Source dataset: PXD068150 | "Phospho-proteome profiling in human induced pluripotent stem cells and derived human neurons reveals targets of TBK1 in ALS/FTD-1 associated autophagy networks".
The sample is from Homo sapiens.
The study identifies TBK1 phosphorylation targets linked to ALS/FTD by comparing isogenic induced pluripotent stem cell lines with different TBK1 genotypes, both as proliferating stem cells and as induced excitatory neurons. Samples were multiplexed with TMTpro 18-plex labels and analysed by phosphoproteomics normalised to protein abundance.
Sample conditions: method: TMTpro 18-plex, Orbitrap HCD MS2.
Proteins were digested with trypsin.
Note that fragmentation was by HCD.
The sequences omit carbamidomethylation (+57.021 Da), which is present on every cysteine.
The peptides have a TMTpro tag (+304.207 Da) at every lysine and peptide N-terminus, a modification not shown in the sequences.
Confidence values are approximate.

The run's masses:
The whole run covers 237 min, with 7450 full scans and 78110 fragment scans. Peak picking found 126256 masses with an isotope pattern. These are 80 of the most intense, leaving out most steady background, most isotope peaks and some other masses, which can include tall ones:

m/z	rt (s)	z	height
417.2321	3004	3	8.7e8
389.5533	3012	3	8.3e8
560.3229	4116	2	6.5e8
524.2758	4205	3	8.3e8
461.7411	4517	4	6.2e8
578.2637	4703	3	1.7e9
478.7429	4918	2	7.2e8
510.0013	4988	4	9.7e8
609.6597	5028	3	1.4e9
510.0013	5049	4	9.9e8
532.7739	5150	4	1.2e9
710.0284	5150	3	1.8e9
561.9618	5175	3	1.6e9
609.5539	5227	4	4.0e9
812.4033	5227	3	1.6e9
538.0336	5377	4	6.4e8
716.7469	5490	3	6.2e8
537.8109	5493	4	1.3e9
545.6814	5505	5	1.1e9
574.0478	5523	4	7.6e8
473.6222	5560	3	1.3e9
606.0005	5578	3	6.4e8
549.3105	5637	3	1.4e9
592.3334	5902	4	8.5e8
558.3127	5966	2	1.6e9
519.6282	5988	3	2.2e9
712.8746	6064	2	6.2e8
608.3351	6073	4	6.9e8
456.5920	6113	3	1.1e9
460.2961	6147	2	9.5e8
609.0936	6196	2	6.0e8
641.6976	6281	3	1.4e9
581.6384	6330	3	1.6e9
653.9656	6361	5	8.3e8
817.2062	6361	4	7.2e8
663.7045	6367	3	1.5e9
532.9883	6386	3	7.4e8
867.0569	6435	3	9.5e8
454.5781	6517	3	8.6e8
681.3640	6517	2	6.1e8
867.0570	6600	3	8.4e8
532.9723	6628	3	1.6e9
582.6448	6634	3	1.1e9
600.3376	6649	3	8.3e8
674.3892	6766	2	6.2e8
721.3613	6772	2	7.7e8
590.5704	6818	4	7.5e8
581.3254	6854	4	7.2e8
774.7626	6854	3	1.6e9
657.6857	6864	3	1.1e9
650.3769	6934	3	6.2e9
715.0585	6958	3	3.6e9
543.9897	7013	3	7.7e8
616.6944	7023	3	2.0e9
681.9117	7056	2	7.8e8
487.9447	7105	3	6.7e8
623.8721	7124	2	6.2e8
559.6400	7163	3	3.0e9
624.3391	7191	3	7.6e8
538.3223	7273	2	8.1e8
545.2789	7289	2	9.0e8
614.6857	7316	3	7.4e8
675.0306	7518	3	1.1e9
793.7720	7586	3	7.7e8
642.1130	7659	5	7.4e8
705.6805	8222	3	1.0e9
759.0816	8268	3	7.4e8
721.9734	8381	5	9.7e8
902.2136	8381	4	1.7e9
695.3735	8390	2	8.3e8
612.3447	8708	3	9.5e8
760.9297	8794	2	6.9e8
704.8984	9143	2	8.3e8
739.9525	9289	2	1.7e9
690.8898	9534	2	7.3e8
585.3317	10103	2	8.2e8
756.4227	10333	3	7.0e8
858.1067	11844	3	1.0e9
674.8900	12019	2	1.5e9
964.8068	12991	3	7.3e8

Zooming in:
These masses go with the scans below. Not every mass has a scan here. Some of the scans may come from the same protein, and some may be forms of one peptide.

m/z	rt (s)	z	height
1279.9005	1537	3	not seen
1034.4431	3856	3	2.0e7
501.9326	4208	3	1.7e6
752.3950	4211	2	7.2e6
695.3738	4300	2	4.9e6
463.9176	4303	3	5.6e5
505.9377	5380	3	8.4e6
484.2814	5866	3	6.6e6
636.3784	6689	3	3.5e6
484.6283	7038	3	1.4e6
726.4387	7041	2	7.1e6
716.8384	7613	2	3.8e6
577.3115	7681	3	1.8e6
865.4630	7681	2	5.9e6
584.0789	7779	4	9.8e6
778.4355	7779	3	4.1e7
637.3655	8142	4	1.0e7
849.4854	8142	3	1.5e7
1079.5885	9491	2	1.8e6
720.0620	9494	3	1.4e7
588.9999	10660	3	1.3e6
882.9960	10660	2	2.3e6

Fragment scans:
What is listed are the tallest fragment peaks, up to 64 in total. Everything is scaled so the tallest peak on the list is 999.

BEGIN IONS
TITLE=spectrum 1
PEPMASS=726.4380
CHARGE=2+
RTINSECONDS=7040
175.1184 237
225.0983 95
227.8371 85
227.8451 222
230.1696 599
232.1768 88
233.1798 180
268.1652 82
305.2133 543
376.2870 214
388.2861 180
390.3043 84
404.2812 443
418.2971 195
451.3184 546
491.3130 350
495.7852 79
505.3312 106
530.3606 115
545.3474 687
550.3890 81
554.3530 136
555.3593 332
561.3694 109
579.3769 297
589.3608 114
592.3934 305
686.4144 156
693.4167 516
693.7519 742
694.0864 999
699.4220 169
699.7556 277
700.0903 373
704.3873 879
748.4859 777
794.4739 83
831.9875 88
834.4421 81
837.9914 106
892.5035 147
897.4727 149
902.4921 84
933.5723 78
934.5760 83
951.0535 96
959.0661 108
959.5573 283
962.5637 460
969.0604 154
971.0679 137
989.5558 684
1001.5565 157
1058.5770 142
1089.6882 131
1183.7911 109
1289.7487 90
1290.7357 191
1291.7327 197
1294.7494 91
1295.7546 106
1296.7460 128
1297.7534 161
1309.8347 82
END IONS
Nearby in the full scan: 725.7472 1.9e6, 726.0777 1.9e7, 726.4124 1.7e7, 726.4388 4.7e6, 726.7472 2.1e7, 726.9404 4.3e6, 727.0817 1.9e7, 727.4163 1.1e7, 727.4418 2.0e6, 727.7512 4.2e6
First choice: GGGIDPTVK
Confidence: good
Source protein: Gem-associated protein 5 (GEMIN5, Q8TEQ6)
Fragment assignments: b5 704.3873 | y4 748.4859 | y1 451.3184 | intact tag 305.2133 | b8 1001.5565 | b4 589.3608 | a4 561.3694 | b7 902.4921 | y2 550.3890

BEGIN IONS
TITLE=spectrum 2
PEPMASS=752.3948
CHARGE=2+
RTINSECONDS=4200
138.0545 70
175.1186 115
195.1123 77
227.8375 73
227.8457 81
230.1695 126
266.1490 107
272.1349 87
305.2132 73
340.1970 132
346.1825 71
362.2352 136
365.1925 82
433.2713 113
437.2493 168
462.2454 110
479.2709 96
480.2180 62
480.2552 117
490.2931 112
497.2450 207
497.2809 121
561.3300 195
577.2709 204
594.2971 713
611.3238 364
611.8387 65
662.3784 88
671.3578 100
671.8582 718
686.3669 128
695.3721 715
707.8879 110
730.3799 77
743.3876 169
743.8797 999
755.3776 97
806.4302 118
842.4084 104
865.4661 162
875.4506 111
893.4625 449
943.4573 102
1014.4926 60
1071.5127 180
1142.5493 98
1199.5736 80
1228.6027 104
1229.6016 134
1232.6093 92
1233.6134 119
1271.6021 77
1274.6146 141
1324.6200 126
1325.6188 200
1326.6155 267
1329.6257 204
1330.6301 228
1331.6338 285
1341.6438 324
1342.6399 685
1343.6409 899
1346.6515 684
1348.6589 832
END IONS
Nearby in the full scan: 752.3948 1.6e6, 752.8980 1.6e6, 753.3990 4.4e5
First choice: GAGATSGSPPAGRN
Confidence: firm
Source protein: Methylated-DNA--protein-cysteine methyltransferase (MGMT, P16455)
Fragment assignments: prec-NH3²⁺ 743.8797 | y6-NH3 594.2971 | b8 893.4625 | y6 611.3238 | y5-NH3 497.2450 | b4 561.3300 | y12 1071.5127 | prec-H2O²⁺ 743.3876 | a8 865.4661 | b1 362.2352 | b13²⁺ 686.3669 | b7 806.4302 | b2 433.2713 | b3 490.2931 | b8-H2O 875.4506 | int(PPA) 266.1490 | y9 842.4084 | y10 943.4573 | y13 1142.5493 | y8 755.3776 | int(PPAGR) 479.2709 | b5 662.3784 | y2-NH3 272.1349 | intact tag 305.2132 | y3 346.1825 | y11 1014.4926

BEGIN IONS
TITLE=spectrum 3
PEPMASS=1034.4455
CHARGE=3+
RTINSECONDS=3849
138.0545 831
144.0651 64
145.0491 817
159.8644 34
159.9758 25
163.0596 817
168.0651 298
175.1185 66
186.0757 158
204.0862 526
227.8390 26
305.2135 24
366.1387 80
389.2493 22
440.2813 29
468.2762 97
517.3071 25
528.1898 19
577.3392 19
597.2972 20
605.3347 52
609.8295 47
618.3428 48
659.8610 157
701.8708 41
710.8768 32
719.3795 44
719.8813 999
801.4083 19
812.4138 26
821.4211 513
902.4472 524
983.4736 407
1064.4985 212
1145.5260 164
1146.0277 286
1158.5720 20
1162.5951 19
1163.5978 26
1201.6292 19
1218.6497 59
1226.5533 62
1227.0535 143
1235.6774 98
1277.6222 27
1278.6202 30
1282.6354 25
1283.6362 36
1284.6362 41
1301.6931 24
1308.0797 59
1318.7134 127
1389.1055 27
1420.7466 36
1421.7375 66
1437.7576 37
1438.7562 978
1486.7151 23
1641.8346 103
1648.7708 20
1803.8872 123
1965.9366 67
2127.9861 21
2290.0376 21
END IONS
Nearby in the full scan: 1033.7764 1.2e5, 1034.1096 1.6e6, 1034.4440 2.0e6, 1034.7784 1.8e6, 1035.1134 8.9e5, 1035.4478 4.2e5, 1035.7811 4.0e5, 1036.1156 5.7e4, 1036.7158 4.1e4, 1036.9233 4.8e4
First choice: YHN(+1864.63)QTLR selected as M+1
Confidence: good
Source protein: Cation-independent mannose-6-phosphate receptor (IGF2R, P11717)
Fragment assignments: Y1²⁺ 719.8813 | Y1 1438.7562 | oxonium HexNAc fragment 138.0545 | oxonium HexNAc 204.0862 | Y3²⁺ 902.4472 | Y2²⁺ 821.4211 | Y4²⁺ 983.4736 | oxonium HexNAc-2H2O 168.0651 | Y5²⁺ 1064.4985 | oxonium HexNAc-H2O 186.0757 | Y3 1803.8872 | Y2 1641.8346 | Y0 1235.6774 | b1 468.2762 | oxonium HexHexNAc 366.1387 | Y4 1965.9366 | y1 175.1185 | oxonium HexNAc fragment 144.0651 | b2 605.3347 | Y0²⁺ 618.3428 | b3 719.3795 | a1 440.2813 | y4 517.3071 | intact tag 305.2135 | y3 389.2493 | Y5 2127.9861 | a2 577.3392 | oxonium Hex2HexNAc 528.1898

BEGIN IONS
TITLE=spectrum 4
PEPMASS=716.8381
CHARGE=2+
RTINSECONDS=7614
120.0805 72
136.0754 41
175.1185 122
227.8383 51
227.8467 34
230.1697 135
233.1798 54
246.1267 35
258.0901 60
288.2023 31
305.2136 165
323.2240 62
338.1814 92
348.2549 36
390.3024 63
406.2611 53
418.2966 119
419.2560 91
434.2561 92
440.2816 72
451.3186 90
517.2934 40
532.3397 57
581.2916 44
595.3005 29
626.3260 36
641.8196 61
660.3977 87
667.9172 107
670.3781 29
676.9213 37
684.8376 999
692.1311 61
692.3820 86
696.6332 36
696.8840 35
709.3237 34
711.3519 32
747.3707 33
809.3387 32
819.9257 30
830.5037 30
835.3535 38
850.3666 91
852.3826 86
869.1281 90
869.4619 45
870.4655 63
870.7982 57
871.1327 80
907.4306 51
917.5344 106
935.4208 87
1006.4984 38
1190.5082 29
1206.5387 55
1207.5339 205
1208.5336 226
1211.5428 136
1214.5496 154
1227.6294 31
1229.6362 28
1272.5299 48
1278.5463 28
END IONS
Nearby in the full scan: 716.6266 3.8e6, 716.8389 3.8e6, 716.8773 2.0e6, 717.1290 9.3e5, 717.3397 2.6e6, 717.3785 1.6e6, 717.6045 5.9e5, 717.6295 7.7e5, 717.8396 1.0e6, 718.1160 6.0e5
First choice: EM(+15.99)PCFCLR
Confidence: good
Source protein: NudC domain-containing protein 1 (NUDCD1, Q96RS6)
Fragment assignments: prec-CH4SO²⁺ 684.8376 | intact tag 305.2136 | y1 175.1185 | b1 434.2561 | y7-CH4SO 935.4208 | y6 852.3826 | immonium F 120.0805 | a1 406.2611 | b2 581.2916 | b2-CH4SO 517.2934 | y6-NH3 835.3535 | y2 288.2023 | y4 595.3005

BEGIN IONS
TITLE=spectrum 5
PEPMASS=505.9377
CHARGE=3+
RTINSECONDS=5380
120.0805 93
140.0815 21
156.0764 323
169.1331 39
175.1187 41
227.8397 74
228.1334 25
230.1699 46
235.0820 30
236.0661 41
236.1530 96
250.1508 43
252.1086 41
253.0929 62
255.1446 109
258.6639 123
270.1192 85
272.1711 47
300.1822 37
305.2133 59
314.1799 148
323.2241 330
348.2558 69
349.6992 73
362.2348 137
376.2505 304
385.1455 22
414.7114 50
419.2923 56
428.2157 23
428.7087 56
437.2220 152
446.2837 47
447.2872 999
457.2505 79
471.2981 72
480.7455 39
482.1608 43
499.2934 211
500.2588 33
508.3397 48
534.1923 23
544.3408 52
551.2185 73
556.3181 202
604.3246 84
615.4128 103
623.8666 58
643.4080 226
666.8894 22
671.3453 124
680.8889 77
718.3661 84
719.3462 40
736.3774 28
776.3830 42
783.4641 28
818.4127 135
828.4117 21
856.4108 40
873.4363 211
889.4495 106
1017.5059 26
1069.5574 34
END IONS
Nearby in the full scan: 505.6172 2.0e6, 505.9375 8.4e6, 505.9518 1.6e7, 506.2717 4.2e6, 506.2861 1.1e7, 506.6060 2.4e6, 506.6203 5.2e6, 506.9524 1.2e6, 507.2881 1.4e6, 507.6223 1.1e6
First choice: GHQAFDVGQPR
Confidence: firm
Source protein: Cation-independent mannose-6-phosphate receptor (IGF2R, P11717)
Fragment assignments: b2 499.2934 | y5 556.3181 | b3²⁺ 314.1799 | b1 362.2348 | y7 818.4127 | y6 671.3453 | y2-NH3 255.1446 | y8 889.4495 | immonium F 120.0805 | y4 457.2505 | b4²⁺ 349.6992 | a2 471.2981 | intact tag 305.2133 | y2 272.1711 | b2²⁺ 250.1508 | y1 175.1187 | b6²⁺ 480.7455 | prec-NH3³⁺ 500.2588 | y9 1017.5059

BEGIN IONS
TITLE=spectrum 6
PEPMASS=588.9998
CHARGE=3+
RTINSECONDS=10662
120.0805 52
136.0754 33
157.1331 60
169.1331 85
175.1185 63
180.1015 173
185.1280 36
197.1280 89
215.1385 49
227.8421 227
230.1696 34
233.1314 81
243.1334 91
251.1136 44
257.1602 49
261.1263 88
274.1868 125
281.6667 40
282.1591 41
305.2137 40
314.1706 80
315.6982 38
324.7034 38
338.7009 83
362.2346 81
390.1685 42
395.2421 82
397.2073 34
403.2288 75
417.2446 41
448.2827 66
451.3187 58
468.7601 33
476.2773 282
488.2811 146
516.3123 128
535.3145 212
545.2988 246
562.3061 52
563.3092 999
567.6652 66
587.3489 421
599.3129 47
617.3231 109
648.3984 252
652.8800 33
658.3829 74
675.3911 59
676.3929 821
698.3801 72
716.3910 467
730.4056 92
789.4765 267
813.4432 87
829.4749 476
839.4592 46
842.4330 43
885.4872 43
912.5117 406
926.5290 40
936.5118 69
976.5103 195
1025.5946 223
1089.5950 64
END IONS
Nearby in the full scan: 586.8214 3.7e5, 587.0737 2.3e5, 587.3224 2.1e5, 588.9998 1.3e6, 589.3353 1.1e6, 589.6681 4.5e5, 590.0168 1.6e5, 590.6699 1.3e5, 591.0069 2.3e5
First choice: GNSIIM(+15.99)LEALERV
Confidence: firm
Source protein: Putative small nuclear ribonucleoprotein G-like protein 15 (SNRPGP15, A8MWD9) (or a close relative)
Fragment assignments: b3 563.3092 | b4 676.3929 | y7 829.4749 | y6 716.3910 | y5 587.3489 | y8-CH4SO 912.5117 | b2 476.2773 | b5 789.4765 | a4 648.3984 | y9²⁺ 545.2988 | y9-CH4SO 1025.5946 | a3 535.3145 | y8 976.5103 | y4 516.3123 | y2 274.1868 | int(LE) 243.1334 | int(IM(+15.99)) 261.1263 | int(IM(+15.99)-CO) 233.1314 | b1 362.2346 | int(LEA) 314.1706 | y3 403.2288 | b4-H2O 658.3829 | y6-H2O 698.3801 | b6 936.5118 | a2 448.2827 | prec-CH4SO³⁺ 567.6652 | y9 1089.5950 | int(AL-CO) 157.1331 | y2-NH3 257.1602 | int(LE-CO) 215.1385 | int(M(+15.99)LE) 390.1685 | intact tag 305.2137 | int(AL) 185.1280

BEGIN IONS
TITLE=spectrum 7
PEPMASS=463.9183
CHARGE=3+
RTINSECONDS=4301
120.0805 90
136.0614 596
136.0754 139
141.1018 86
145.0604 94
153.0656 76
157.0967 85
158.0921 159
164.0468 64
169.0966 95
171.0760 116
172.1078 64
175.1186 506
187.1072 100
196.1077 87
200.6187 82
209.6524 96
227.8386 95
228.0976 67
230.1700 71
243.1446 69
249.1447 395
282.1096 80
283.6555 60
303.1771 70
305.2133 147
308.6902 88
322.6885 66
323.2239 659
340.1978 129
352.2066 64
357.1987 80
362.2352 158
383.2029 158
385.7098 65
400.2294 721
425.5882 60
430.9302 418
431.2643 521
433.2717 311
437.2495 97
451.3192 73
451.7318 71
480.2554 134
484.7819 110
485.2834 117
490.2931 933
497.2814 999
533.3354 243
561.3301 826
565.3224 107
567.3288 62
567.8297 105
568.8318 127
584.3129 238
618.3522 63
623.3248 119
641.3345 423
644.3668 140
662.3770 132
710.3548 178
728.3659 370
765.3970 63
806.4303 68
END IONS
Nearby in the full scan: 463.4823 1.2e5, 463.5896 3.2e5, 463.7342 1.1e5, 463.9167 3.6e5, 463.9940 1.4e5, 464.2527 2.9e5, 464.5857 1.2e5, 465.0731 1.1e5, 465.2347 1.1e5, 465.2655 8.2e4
Against scan 2, this peptide measures about 114.04 Da lighter. Shared peaks include that scan's b1, b2, b3, b4, b5 and b7. Shifted by that mass: that scan's y6 to 497.2814 (y5 here), y8 to 641.3345 (y7 here), y9 to 728.3659 (y8 here).
First choice: GAGATSGSPPAGR
Confidence: firm
Source protein: Methylated-DNA--protein-cysteine methyltransferase (MGMT, P16455)
Fragment assignments: y5 497.2814 | b3 490.2931 | b4 561.3301 | y4 400.2294 | y1 175.1186 | y7 641.3345 | y5²⁺ 249.1447 | y8 728.3659 | b2 433.2717 | a4 533.3354 | y6 584.3129 | y8-H2O 710.3548 | y1-NH3 158.0921 | y4-NH3 383.2029 | b1 362.2352 | intact tag 305.2133 | b5-H2O 644.3668 | y5-NH3 480.2554 | b5 662.3770 | y7-H2O 623.3248 | int(PA) 169.0966 | int(SG) 145.0604 | int(PA-CO) 141.1018 | y4²⁺ 200.6187 | y3 303.1771 | b7 806.4303 | y6-H2O²⁺ 283.6555

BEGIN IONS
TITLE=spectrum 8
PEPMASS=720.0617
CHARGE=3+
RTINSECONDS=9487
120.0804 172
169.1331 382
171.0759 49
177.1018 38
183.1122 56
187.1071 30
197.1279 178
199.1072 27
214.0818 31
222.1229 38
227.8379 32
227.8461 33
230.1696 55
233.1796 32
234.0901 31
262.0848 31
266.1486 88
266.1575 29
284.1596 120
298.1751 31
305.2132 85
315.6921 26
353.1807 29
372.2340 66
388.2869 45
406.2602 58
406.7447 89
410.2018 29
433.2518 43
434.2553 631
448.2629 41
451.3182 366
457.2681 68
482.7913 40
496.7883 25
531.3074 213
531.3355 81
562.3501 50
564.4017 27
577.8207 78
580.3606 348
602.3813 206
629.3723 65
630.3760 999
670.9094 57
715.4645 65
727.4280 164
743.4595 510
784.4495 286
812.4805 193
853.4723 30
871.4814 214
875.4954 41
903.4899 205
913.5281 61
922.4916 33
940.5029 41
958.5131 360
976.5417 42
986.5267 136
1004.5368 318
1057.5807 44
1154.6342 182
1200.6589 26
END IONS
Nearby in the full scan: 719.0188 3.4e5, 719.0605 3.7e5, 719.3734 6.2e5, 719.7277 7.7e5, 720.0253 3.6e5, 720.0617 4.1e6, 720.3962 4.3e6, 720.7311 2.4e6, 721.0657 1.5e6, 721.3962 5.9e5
First choice: EPVICTPVSSGFEK
Confidence: firm
Source protein: Gem-associated protein 5 (GEMIN5, Q8TEQ6)
Fragment assignments: b3 630.3760 | b1 434.2553 | b4 743.4595 | int(PV-CO) 169.1331 | y1 451.3182 | y6 958.5131 | y2 580.3606 | b6 1004.5368 | y4 784.4495 | y5 871.4814 | b2 531.3074 | a3 602.3813 | b5 903.4899 | y8 1154.6342 | int(PV) 197.1279 | immonium F 120.0804 | y3 727.4280 | b6-H2O 986.5267 | int(PVS) 284.1596 | int(PVS-H2O) 266.1486 | intact tag 305.2132 | y8²⁺ 577.8207 | a4 715.4645 | a1 406.2602 | y2-H2O 562.3501 | y7 1057.5807 | a6 976.5417 | a5 875.4954 | y6-H2O 940.5029 | int(CT) 262.0848 | int(CT-CO) 234.0901 | int(TPV) 298.1751 | y5-H2O 853.4723 | int(VS) 187.1071 | int(TP) 199.1072 | b8 1200.6589

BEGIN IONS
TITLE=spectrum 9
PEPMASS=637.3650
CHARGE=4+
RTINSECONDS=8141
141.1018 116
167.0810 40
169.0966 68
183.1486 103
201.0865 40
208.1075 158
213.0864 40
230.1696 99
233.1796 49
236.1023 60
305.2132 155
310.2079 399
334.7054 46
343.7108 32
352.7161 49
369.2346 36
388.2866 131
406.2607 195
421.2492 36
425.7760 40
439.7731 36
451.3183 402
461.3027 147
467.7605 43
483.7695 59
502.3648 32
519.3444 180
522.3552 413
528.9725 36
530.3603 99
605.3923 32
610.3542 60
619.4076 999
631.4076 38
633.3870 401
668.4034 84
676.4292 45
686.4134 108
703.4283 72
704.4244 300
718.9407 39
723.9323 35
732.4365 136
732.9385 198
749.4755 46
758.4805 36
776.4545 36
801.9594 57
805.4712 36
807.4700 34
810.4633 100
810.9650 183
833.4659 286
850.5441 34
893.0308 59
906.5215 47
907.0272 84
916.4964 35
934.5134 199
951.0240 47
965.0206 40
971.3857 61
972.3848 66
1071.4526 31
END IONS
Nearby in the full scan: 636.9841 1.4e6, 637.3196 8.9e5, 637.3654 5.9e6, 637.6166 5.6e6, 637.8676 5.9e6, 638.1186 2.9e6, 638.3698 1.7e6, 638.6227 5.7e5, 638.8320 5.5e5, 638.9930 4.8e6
First choice: TLNAETPKSS(+79.97)PLPAK
Confidence: good
Competing matches: TLNAETPKS(+79.97)SPLPAK (speculative)
Too few site-determining ions to place the modification firmly.
Source protein: 7SK snRNA methylphosphate capping enzyme (MEPCE, Q7L2J0)
Fragment assignments under the best match: y3 619.4076 | y2 522.3552 | y1 451.3183 | b3 633.3870 | y3²⁺ 310.2079 | b4 704.4244 | b5 833.4659 | b6 934.5134 | b8²⁺ M+1 732.9385 | b1 406.2607 | b10-H3PO4²⁺ M+1 810.9650 | b2 519.3444 | intact tag 305.2132 | b8²⁺ 732.4365 | int(PA-CO) 141.1018 | b4-H2O 686.4134 | b10-H3PO4²⁺ 810.4633 | int(PK) 530.3603 | int(PA) 169.0966 | a6 906.5215 | a4 676.4292 | int(AE) 201.0865 | int(TPK) 631.4076 | a5 805.4712 | b6-H2O 916.4964 | int(PK-CO) 502.3648 | a3 605.3923

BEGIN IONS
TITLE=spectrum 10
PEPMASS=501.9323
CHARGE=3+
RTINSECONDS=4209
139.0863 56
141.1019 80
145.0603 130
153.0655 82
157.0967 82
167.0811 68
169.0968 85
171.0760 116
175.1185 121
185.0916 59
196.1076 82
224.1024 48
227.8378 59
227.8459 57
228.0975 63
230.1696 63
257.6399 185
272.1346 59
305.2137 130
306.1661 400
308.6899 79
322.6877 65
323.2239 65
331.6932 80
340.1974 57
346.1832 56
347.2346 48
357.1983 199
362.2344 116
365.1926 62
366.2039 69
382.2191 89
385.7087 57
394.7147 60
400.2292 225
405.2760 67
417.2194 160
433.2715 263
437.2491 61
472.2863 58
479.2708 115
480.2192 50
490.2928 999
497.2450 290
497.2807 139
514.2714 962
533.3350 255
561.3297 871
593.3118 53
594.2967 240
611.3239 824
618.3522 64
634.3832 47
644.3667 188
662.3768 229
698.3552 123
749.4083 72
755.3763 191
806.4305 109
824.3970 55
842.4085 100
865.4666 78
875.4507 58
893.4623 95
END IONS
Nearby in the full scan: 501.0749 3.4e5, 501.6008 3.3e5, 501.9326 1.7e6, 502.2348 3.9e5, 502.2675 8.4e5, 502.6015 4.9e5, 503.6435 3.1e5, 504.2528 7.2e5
The same neutral mass as scan 2, at another charge and at about the same time. Shared peaks include scan 2's b4, b5, b7, b8, y3, y6, y8 and y9.
First choice: GAGATSGSPPAGRN
Confidence: firm
Source protein: Methylated-DNA--protein-cysteine methyltransferase (MGMT, P16455)
Fragment assignments: b3 490.2928 | y5 514.2714 | b4 561.3297 | y6 611.3239 | y6²⁺ 306.1661 | y5-NH3 497.2450 | b2 433.2715 | a4 533.3350 | y6-NH3 594.2967 | b5 662.3768 | y8 755.3763 | b5-H2O 644.3667 | y5²⁺ 257.6399 | y4 417.2194 | intact tag 305.2137 | int(SG) 145.0603 | y7 698.3552 | b1 362.2344 | int(PPAGR) 479.2708 | b7 806.4305 | y9 842.4085 | b8 893.4623 | int(PAGR) 382.2191 | int(PA) 169.0968 | int(SP-CO) 157.0967 | int(PA-CO) 141.1019 | a8 865.4666 | b6 749.4083 | int(SP-H2O) 167.0811 | a2 405.2760 | y2-NH3 272.1346 | int(SP) 185.0916 | b3-H2O 472.2863 | b8-H2O 875.4507 | y3 346.1832 | y9-H2O 824.3970 | a5 634.3832

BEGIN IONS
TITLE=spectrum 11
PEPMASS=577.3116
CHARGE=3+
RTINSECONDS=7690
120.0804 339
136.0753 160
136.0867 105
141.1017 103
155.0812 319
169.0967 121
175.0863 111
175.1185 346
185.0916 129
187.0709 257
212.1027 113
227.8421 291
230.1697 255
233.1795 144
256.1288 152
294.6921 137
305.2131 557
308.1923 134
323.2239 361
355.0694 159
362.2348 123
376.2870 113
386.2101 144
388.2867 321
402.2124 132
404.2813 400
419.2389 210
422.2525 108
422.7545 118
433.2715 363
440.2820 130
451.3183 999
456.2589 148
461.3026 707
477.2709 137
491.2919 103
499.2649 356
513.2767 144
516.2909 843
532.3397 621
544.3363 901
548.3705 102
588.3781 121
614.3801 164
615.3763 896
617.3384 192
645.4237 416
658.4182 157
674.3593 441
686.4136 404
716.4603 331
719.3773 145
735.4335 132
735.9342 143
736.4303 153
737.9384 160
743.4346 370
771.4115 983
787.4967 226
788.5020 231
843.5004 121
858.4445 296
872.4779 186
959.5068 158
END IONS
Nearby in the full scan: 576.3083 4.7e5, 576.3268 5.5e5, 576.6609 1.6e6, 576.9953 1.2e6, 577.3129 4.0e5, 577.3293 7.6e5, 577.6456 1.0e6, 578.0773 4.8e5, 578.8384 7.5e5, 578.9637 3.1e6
First choice: VGPGAGESPGTPPFR
Confidence: firm
Source protein: Gem-associated protein 5 (GEMIN5, Q8TEQ6)
Fragment assignments: y7 771.4115 | b4 615.3763 | y4 516.2909 | b2 461.3026 | intact tag 305.2131 | y6 674.3593 | b5 686.4136 | b1 404.2813 | b6 743.4346 | y4-NH3 499.2649 | y1 175.1185 | immonium F 120.0804 | int(GP) 155.0812 | y8 858.4445 | int(GE) 187.0709 | y3 419.2389 | y5 617.3384 | b7 872.4779 | b8 959.5068 | a5 658.4182 | int(PGT) 256.1288 | y7²⁺ 386.2101 | y3-NH3 402.2124 | int(SP) 185.0916 | int(GPG) 212.1027 | a1 376.2870

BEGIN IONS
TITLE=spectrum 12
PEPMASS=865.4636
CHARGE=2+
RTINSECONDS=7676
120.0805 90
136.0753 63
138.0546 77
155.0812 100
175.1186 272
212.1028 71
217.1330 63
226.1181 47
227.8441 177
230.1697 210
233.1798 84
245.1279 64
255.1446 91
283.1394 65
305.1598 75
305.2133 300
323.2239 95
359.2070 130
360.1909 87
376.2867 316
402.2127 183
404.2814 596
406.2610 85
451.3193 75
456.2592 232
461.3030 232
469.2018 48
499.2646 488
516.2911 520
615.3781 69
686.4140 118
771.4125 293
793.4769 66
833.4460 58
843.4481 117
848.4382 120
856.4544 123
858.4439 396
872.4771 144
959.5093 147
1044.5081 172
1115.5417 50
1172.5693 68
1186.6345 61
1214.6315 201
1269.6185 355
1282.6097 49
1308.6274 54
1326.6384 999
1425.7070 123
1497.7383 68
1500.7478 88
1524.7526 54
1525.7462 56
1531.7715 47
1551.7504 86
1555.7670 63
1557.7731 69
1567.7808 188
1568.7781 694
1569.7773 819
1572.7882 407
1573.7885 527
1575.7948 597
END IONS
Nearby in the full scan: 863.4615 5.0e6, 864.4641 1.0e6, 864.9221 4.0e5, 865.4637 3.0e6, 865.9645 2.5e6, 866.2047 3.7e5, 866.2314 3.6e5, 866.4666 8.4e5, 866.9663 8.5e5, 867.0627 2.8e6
The same neutral mass as scan 11, in a different charge state and at about the same time. Recurring here: scan 11's b4, b5, b7, b8, y1, y4, y7 and y8.
First choice: VGPGAGESPGTPPFR
Confidence: firm
Source protein: Gem-associated protein 5 (GEMIN5, Q8TEQ6)
Fragment assignments: y14 1326.6384 | b1 404.2814 | y4 516.2911 | y4-NH3 499.2646 | y8 858.4439 | y13 1269.6185 | a1 376.2867 | intact tag 305.2133 | y7 771.4125 | y1 175.1186 | b2 461.3030 | b11 1214.6315 | y3-NH3 402.2127 | y10 1044.5081 | b8 959.5093 | b7 872.4771 | prec-H2O²⁺ 856.4544 | b5 686.4140 | int(GP) 155.0812 | immonium F 120.0805 | y2-NH3 305.1598 | int(GPG) 212.1028 | b4 615.3781 | y12 1172.5693 | int(GPGA) 283.1394 | int(PF) 245.1279 | int(PF-CO) 217.1330 | a11 1186.6345 | y14-H2O 1308.6274 | y11 1115.5417 | int(PGA) 226.1181

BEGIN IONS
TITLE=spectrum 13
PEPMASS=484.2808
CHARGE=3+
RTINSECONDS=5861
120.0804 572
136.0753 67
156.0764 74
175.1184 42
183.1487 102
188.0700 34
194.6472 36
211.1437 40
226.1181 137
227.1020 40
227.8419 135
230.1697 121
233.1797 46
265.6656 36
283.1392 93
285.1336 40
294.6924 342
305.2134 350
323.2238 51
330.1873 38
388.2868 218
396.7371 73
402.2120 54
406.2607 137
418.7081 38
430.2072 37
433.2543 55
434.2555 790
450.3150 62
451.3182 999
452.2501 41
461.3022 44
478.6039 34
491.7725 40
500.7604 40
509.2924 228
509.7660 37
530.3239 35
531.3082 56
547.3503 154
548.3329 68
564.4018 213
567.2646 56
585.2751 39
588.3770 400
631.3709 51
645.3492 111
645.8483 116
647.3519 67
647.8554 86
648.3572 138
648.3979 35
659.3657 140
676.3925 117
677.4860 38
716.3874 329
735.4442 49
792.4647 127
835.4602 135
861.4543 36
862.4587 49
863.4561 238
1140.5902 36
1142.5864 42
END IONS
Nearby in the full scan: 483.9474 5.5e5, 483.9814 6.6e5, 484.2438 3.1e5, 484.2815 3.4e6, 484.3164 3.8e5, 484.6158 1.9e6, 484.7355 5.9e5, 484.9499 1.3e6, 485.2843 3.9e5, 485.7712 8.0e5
First choice: EPQGFHK
Confidence: firm
Source protein: Cation-independent mannose-6-phosphate receptor (IGF2R, P11717)
Fragment assignments: y1 451.3182 | b1 434.2555 | immonium F 120.0804 | y2 588.3770 | intact tag 305.2134 | y2²⁺ 294.6924 | b4 716.3874 | b5 863.4561 | y6²⁺ 509.2924 | b3 659.3657 | a1 406.2607 | int(PQ) 226.1181 | a5 835.4602 | y4 792.4647 | int(PQG) 283.1392 | y4²⁺ 396.7371 | int(PQGFH) 567.2646 | b2 531.3082 | a3 631.3709 | y3 735.4442 | y5-NH3²⁺ 452.2501 | int(FH) 285.1336 | b6²⁺ 500.7604 | int(PQGF) 430.2072 | prec-NH3³⁺ 478.6039

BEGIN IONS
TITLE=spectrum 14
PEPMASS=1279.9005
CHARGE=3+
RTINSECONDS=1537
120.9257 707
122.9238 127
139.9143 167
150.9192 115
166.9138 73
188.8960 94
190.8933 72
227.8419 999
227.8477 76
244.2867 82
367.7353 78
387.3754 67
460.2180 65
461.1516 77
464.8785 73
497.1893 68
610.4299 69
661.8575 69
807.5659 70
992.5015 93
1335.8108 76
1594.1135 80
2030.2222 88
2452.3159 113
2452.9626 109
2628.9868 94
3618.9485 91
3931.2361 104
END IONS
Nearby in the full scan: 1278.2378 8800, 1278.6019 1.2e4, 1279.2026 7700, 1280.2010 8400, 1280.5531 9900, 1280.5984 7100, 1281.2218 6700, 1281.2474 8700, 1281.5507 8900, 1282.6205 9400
First choice: none found

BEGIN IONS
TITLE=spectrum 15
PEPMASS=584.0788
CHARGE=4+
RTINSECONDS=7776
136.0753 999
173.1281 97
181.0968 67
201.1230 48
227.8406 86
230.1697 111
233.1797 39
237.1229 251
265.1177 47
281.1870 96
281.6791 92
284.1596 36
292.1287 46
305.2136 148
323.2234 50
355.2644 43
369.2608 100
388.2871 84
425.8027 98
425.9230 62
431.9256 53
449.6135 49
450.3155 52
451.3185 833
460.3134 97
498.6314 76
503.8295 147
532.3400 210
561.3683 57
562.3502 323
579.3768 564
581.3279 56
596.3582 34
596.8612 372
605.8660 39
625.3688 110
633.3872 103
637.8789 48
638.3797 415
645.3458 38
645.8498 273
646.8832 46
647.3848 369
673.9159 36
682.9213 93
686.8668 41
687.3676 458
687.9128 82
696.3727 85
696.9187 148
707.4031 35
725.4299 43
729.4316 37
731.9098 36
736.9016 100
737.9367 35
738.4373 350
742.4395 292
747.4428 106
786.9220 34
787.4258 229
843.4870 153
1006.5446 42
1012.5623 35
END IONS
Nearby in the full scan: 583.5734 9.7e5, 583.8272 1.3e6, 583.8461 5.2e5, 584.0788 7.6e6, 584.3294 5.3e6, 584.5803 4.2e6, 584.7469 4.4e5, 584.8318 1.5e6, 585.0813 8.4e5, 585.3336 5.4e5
First choice: KLS(+79.97)SGETVTYQK
Confidence: good
Competing matches: KLSS(+79.97)GETVTYQK (speculative)
Too few site-determining ions to place the modification firmly.
Source protein: Ubiquitin carboxyl-terminal hydrolase 45 (USP45, Q70EL2)
Fragment assignments under the best match: immonium Y 136.0753 | y1 451.3185 | y2 579.3768 | b7-H2O²⁺ 687.3676 | b6-H3PO4²⁺ 596.8612 | b7-H3PO4²⁺ 647.3848 | y2-NH3 562.3502 | y3 742.4395 | b6²⁺ 645.8498 | int(TY-CO) 237.1229 | b9-H2O²⁺ 787.4258 | b5-H3PO4²⁺ 532.3400 | y4 843.4870 | b8-H3PO4²⁺ 696.9187 | intact tag 305.2136 | b4-H3PO4²⁺ 503.8295 | b9-H3PO4²⁺ 747.4428 | b1²⁺ 369.2608 | b8-H2O²⁺ 736.9016 | b2²⁺ 425.8027 | int(TV-CO) 173.1281 | b3-H3PO4²⁺ 460.3134 | y2-NH3²⁺ 281.6791 | b7²⁺ 696.3727 | y2-H2O 561.3683 | b5²⁺ 581.3279 | int(TV) 201.1230 | int(TY) 265.1177 | int(YQ) 292.1287

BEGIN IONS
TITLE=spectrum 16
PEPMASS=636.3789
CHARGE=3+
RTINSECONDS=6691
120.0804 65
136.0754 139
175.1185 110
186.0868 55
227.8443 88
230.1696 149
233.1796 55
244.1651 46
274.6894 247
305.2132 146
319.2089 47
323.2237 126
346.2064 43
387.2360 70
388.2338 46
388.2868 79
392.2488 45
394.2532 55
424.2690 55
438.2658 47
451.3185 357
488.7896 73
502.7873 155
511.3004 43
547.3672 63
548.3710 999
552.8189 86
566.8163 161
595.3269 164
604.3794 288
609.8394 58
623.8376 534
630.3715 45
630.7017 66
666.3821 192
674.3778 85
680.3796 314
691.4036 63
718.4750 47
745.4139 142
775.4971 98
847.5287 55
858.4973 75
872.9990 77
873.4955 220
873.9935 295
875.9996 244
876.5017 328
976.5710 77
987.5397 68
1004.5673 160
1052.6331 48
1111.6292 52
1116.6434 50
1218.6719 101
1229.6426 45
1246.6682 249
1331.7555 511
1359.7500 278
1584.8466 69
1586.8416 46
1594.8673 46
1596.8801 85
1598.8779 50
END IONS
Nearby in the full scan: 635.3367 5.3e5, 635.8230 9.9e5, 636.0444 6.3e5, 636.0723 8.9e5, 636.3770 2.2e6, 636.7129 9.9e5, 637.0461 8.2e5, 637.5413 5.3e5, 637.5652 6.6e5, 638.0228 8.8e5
First choice: RTEALEQGGLPK
Confidence: firm
Source protein: Cyclin-dependent kinase 7 (CDK7, P50613)
Fragment assignments: y2 548.3710 | b9²⁺ 623.8376 | a10 1331.7555 | y1 451.3185 | b10²⁺ 680.3796 | b10 1359.7500 | b9 1246.6682 | y2²⁺ 274.6894 | b8²⁺ 595.3269 | b7²⁺ 566.8163 | b6 1004.5673 | b6²⁺ 502.7873 | intact tag 305.2132 | b4-NH3 745.4139 | a9 1218.6719 | y5 775.4971 | b3-NH3 674.3778 | a6 976.5710 | b5-NH3 858.4973 | b6-NH3 987.5397 | prec-NH3³⁺ 630.7017 | b3 691.4036 | int(QG) 186.0868 | y4 718.4750 | b5²⁺ 438.2658 | prec-H2O³⁺ 630.3715 | b9-NH3 1229.6426 | b3²⁺ 346.2064

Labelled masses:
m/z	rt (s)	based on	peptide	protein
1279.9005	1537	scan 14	unassigned	-
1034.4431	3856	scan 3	YHN(+1864.63)QTLR selected as M+1	IGF2R
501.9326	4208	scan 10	GAGATSGSPPAGRN	MGMT
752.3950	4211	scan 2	GAGATSGSPPAGRN	MGMT
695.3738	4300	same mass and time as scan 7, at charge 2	GAGATSGSPPAGR	MGMT
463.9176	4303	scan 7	GAGATSGSPPAGR	MGMT
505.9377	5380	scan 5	GHQAFDVGQPR	IGF2R
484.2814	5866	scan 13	EPQGFHK	IGF2R
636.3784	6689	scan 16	RTEALEQGGLPK	CDK7
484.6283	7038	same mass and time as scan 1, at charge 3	GGGIDPTVK	GEMIN5
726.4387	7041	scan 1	GGGIDPTVK	GEMIN5
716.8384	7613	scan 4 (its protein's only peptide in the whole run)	EM(+15.99)PCFCLR	NUDCD1 (rests on one peptide)
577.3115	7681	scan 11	VGPGAGESPGTPPFR	GEMIN5
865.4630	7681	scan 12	VGPGAGESPGTPPFR	GEMIN5
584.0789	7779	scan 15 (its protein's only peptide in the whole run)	KLS(+79.97)SGETVTYQK (site uncertain)	USP45 (rests on one peptide)
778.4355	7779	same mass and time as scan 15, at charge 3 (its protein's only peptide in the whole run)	KLS(+79.97)SGETVTYQK (site uncertain)	USP45 (rests on one peptide)
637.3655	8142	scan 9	TLNAETPKSS(+79.97)PLPAK (site uncertain)	MEPCE
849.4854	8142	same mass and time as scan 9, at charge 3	TLNAETPKSS(+79.97)PLPAK (site uncertain)	MEPCE
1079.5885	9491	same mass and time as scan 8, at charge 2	EPVICTPVSSGFEK	GEMIN5
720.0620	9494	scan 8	EPVICTPVSSGFEK	GEMIN5
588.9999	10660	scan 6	GNSIIM(+15.99)LEALERV	SNRPGP15 (or a close relative)
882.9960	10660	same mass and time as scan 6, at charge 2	GNSIIM(+15.99)LEALERV	SNRPGP15 (or a close relative)

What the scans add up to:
- Scans 1, 8, 11 and 12: 3 peptides of Gem-associated protein 5 (GEMIN5, Q8TEQ6). These scans cover residues 41-55, 274-282 and 802-815 of its 1508 residues.
- Scans 2, 7 and 10: 2 peptides of Methylated-DNA--protein-cysteine methyltransferase (MGMT, P16455). These scans cover residues 194-207 of its 207 residues.
- Scans 3, 5 and 13: 3 peptides of Cation-independent mannose-6-phosphate receptor (IGF2R, P11717). These scans cover residues 239-249, 398-404 and 1287-1293 of its 2491 residues.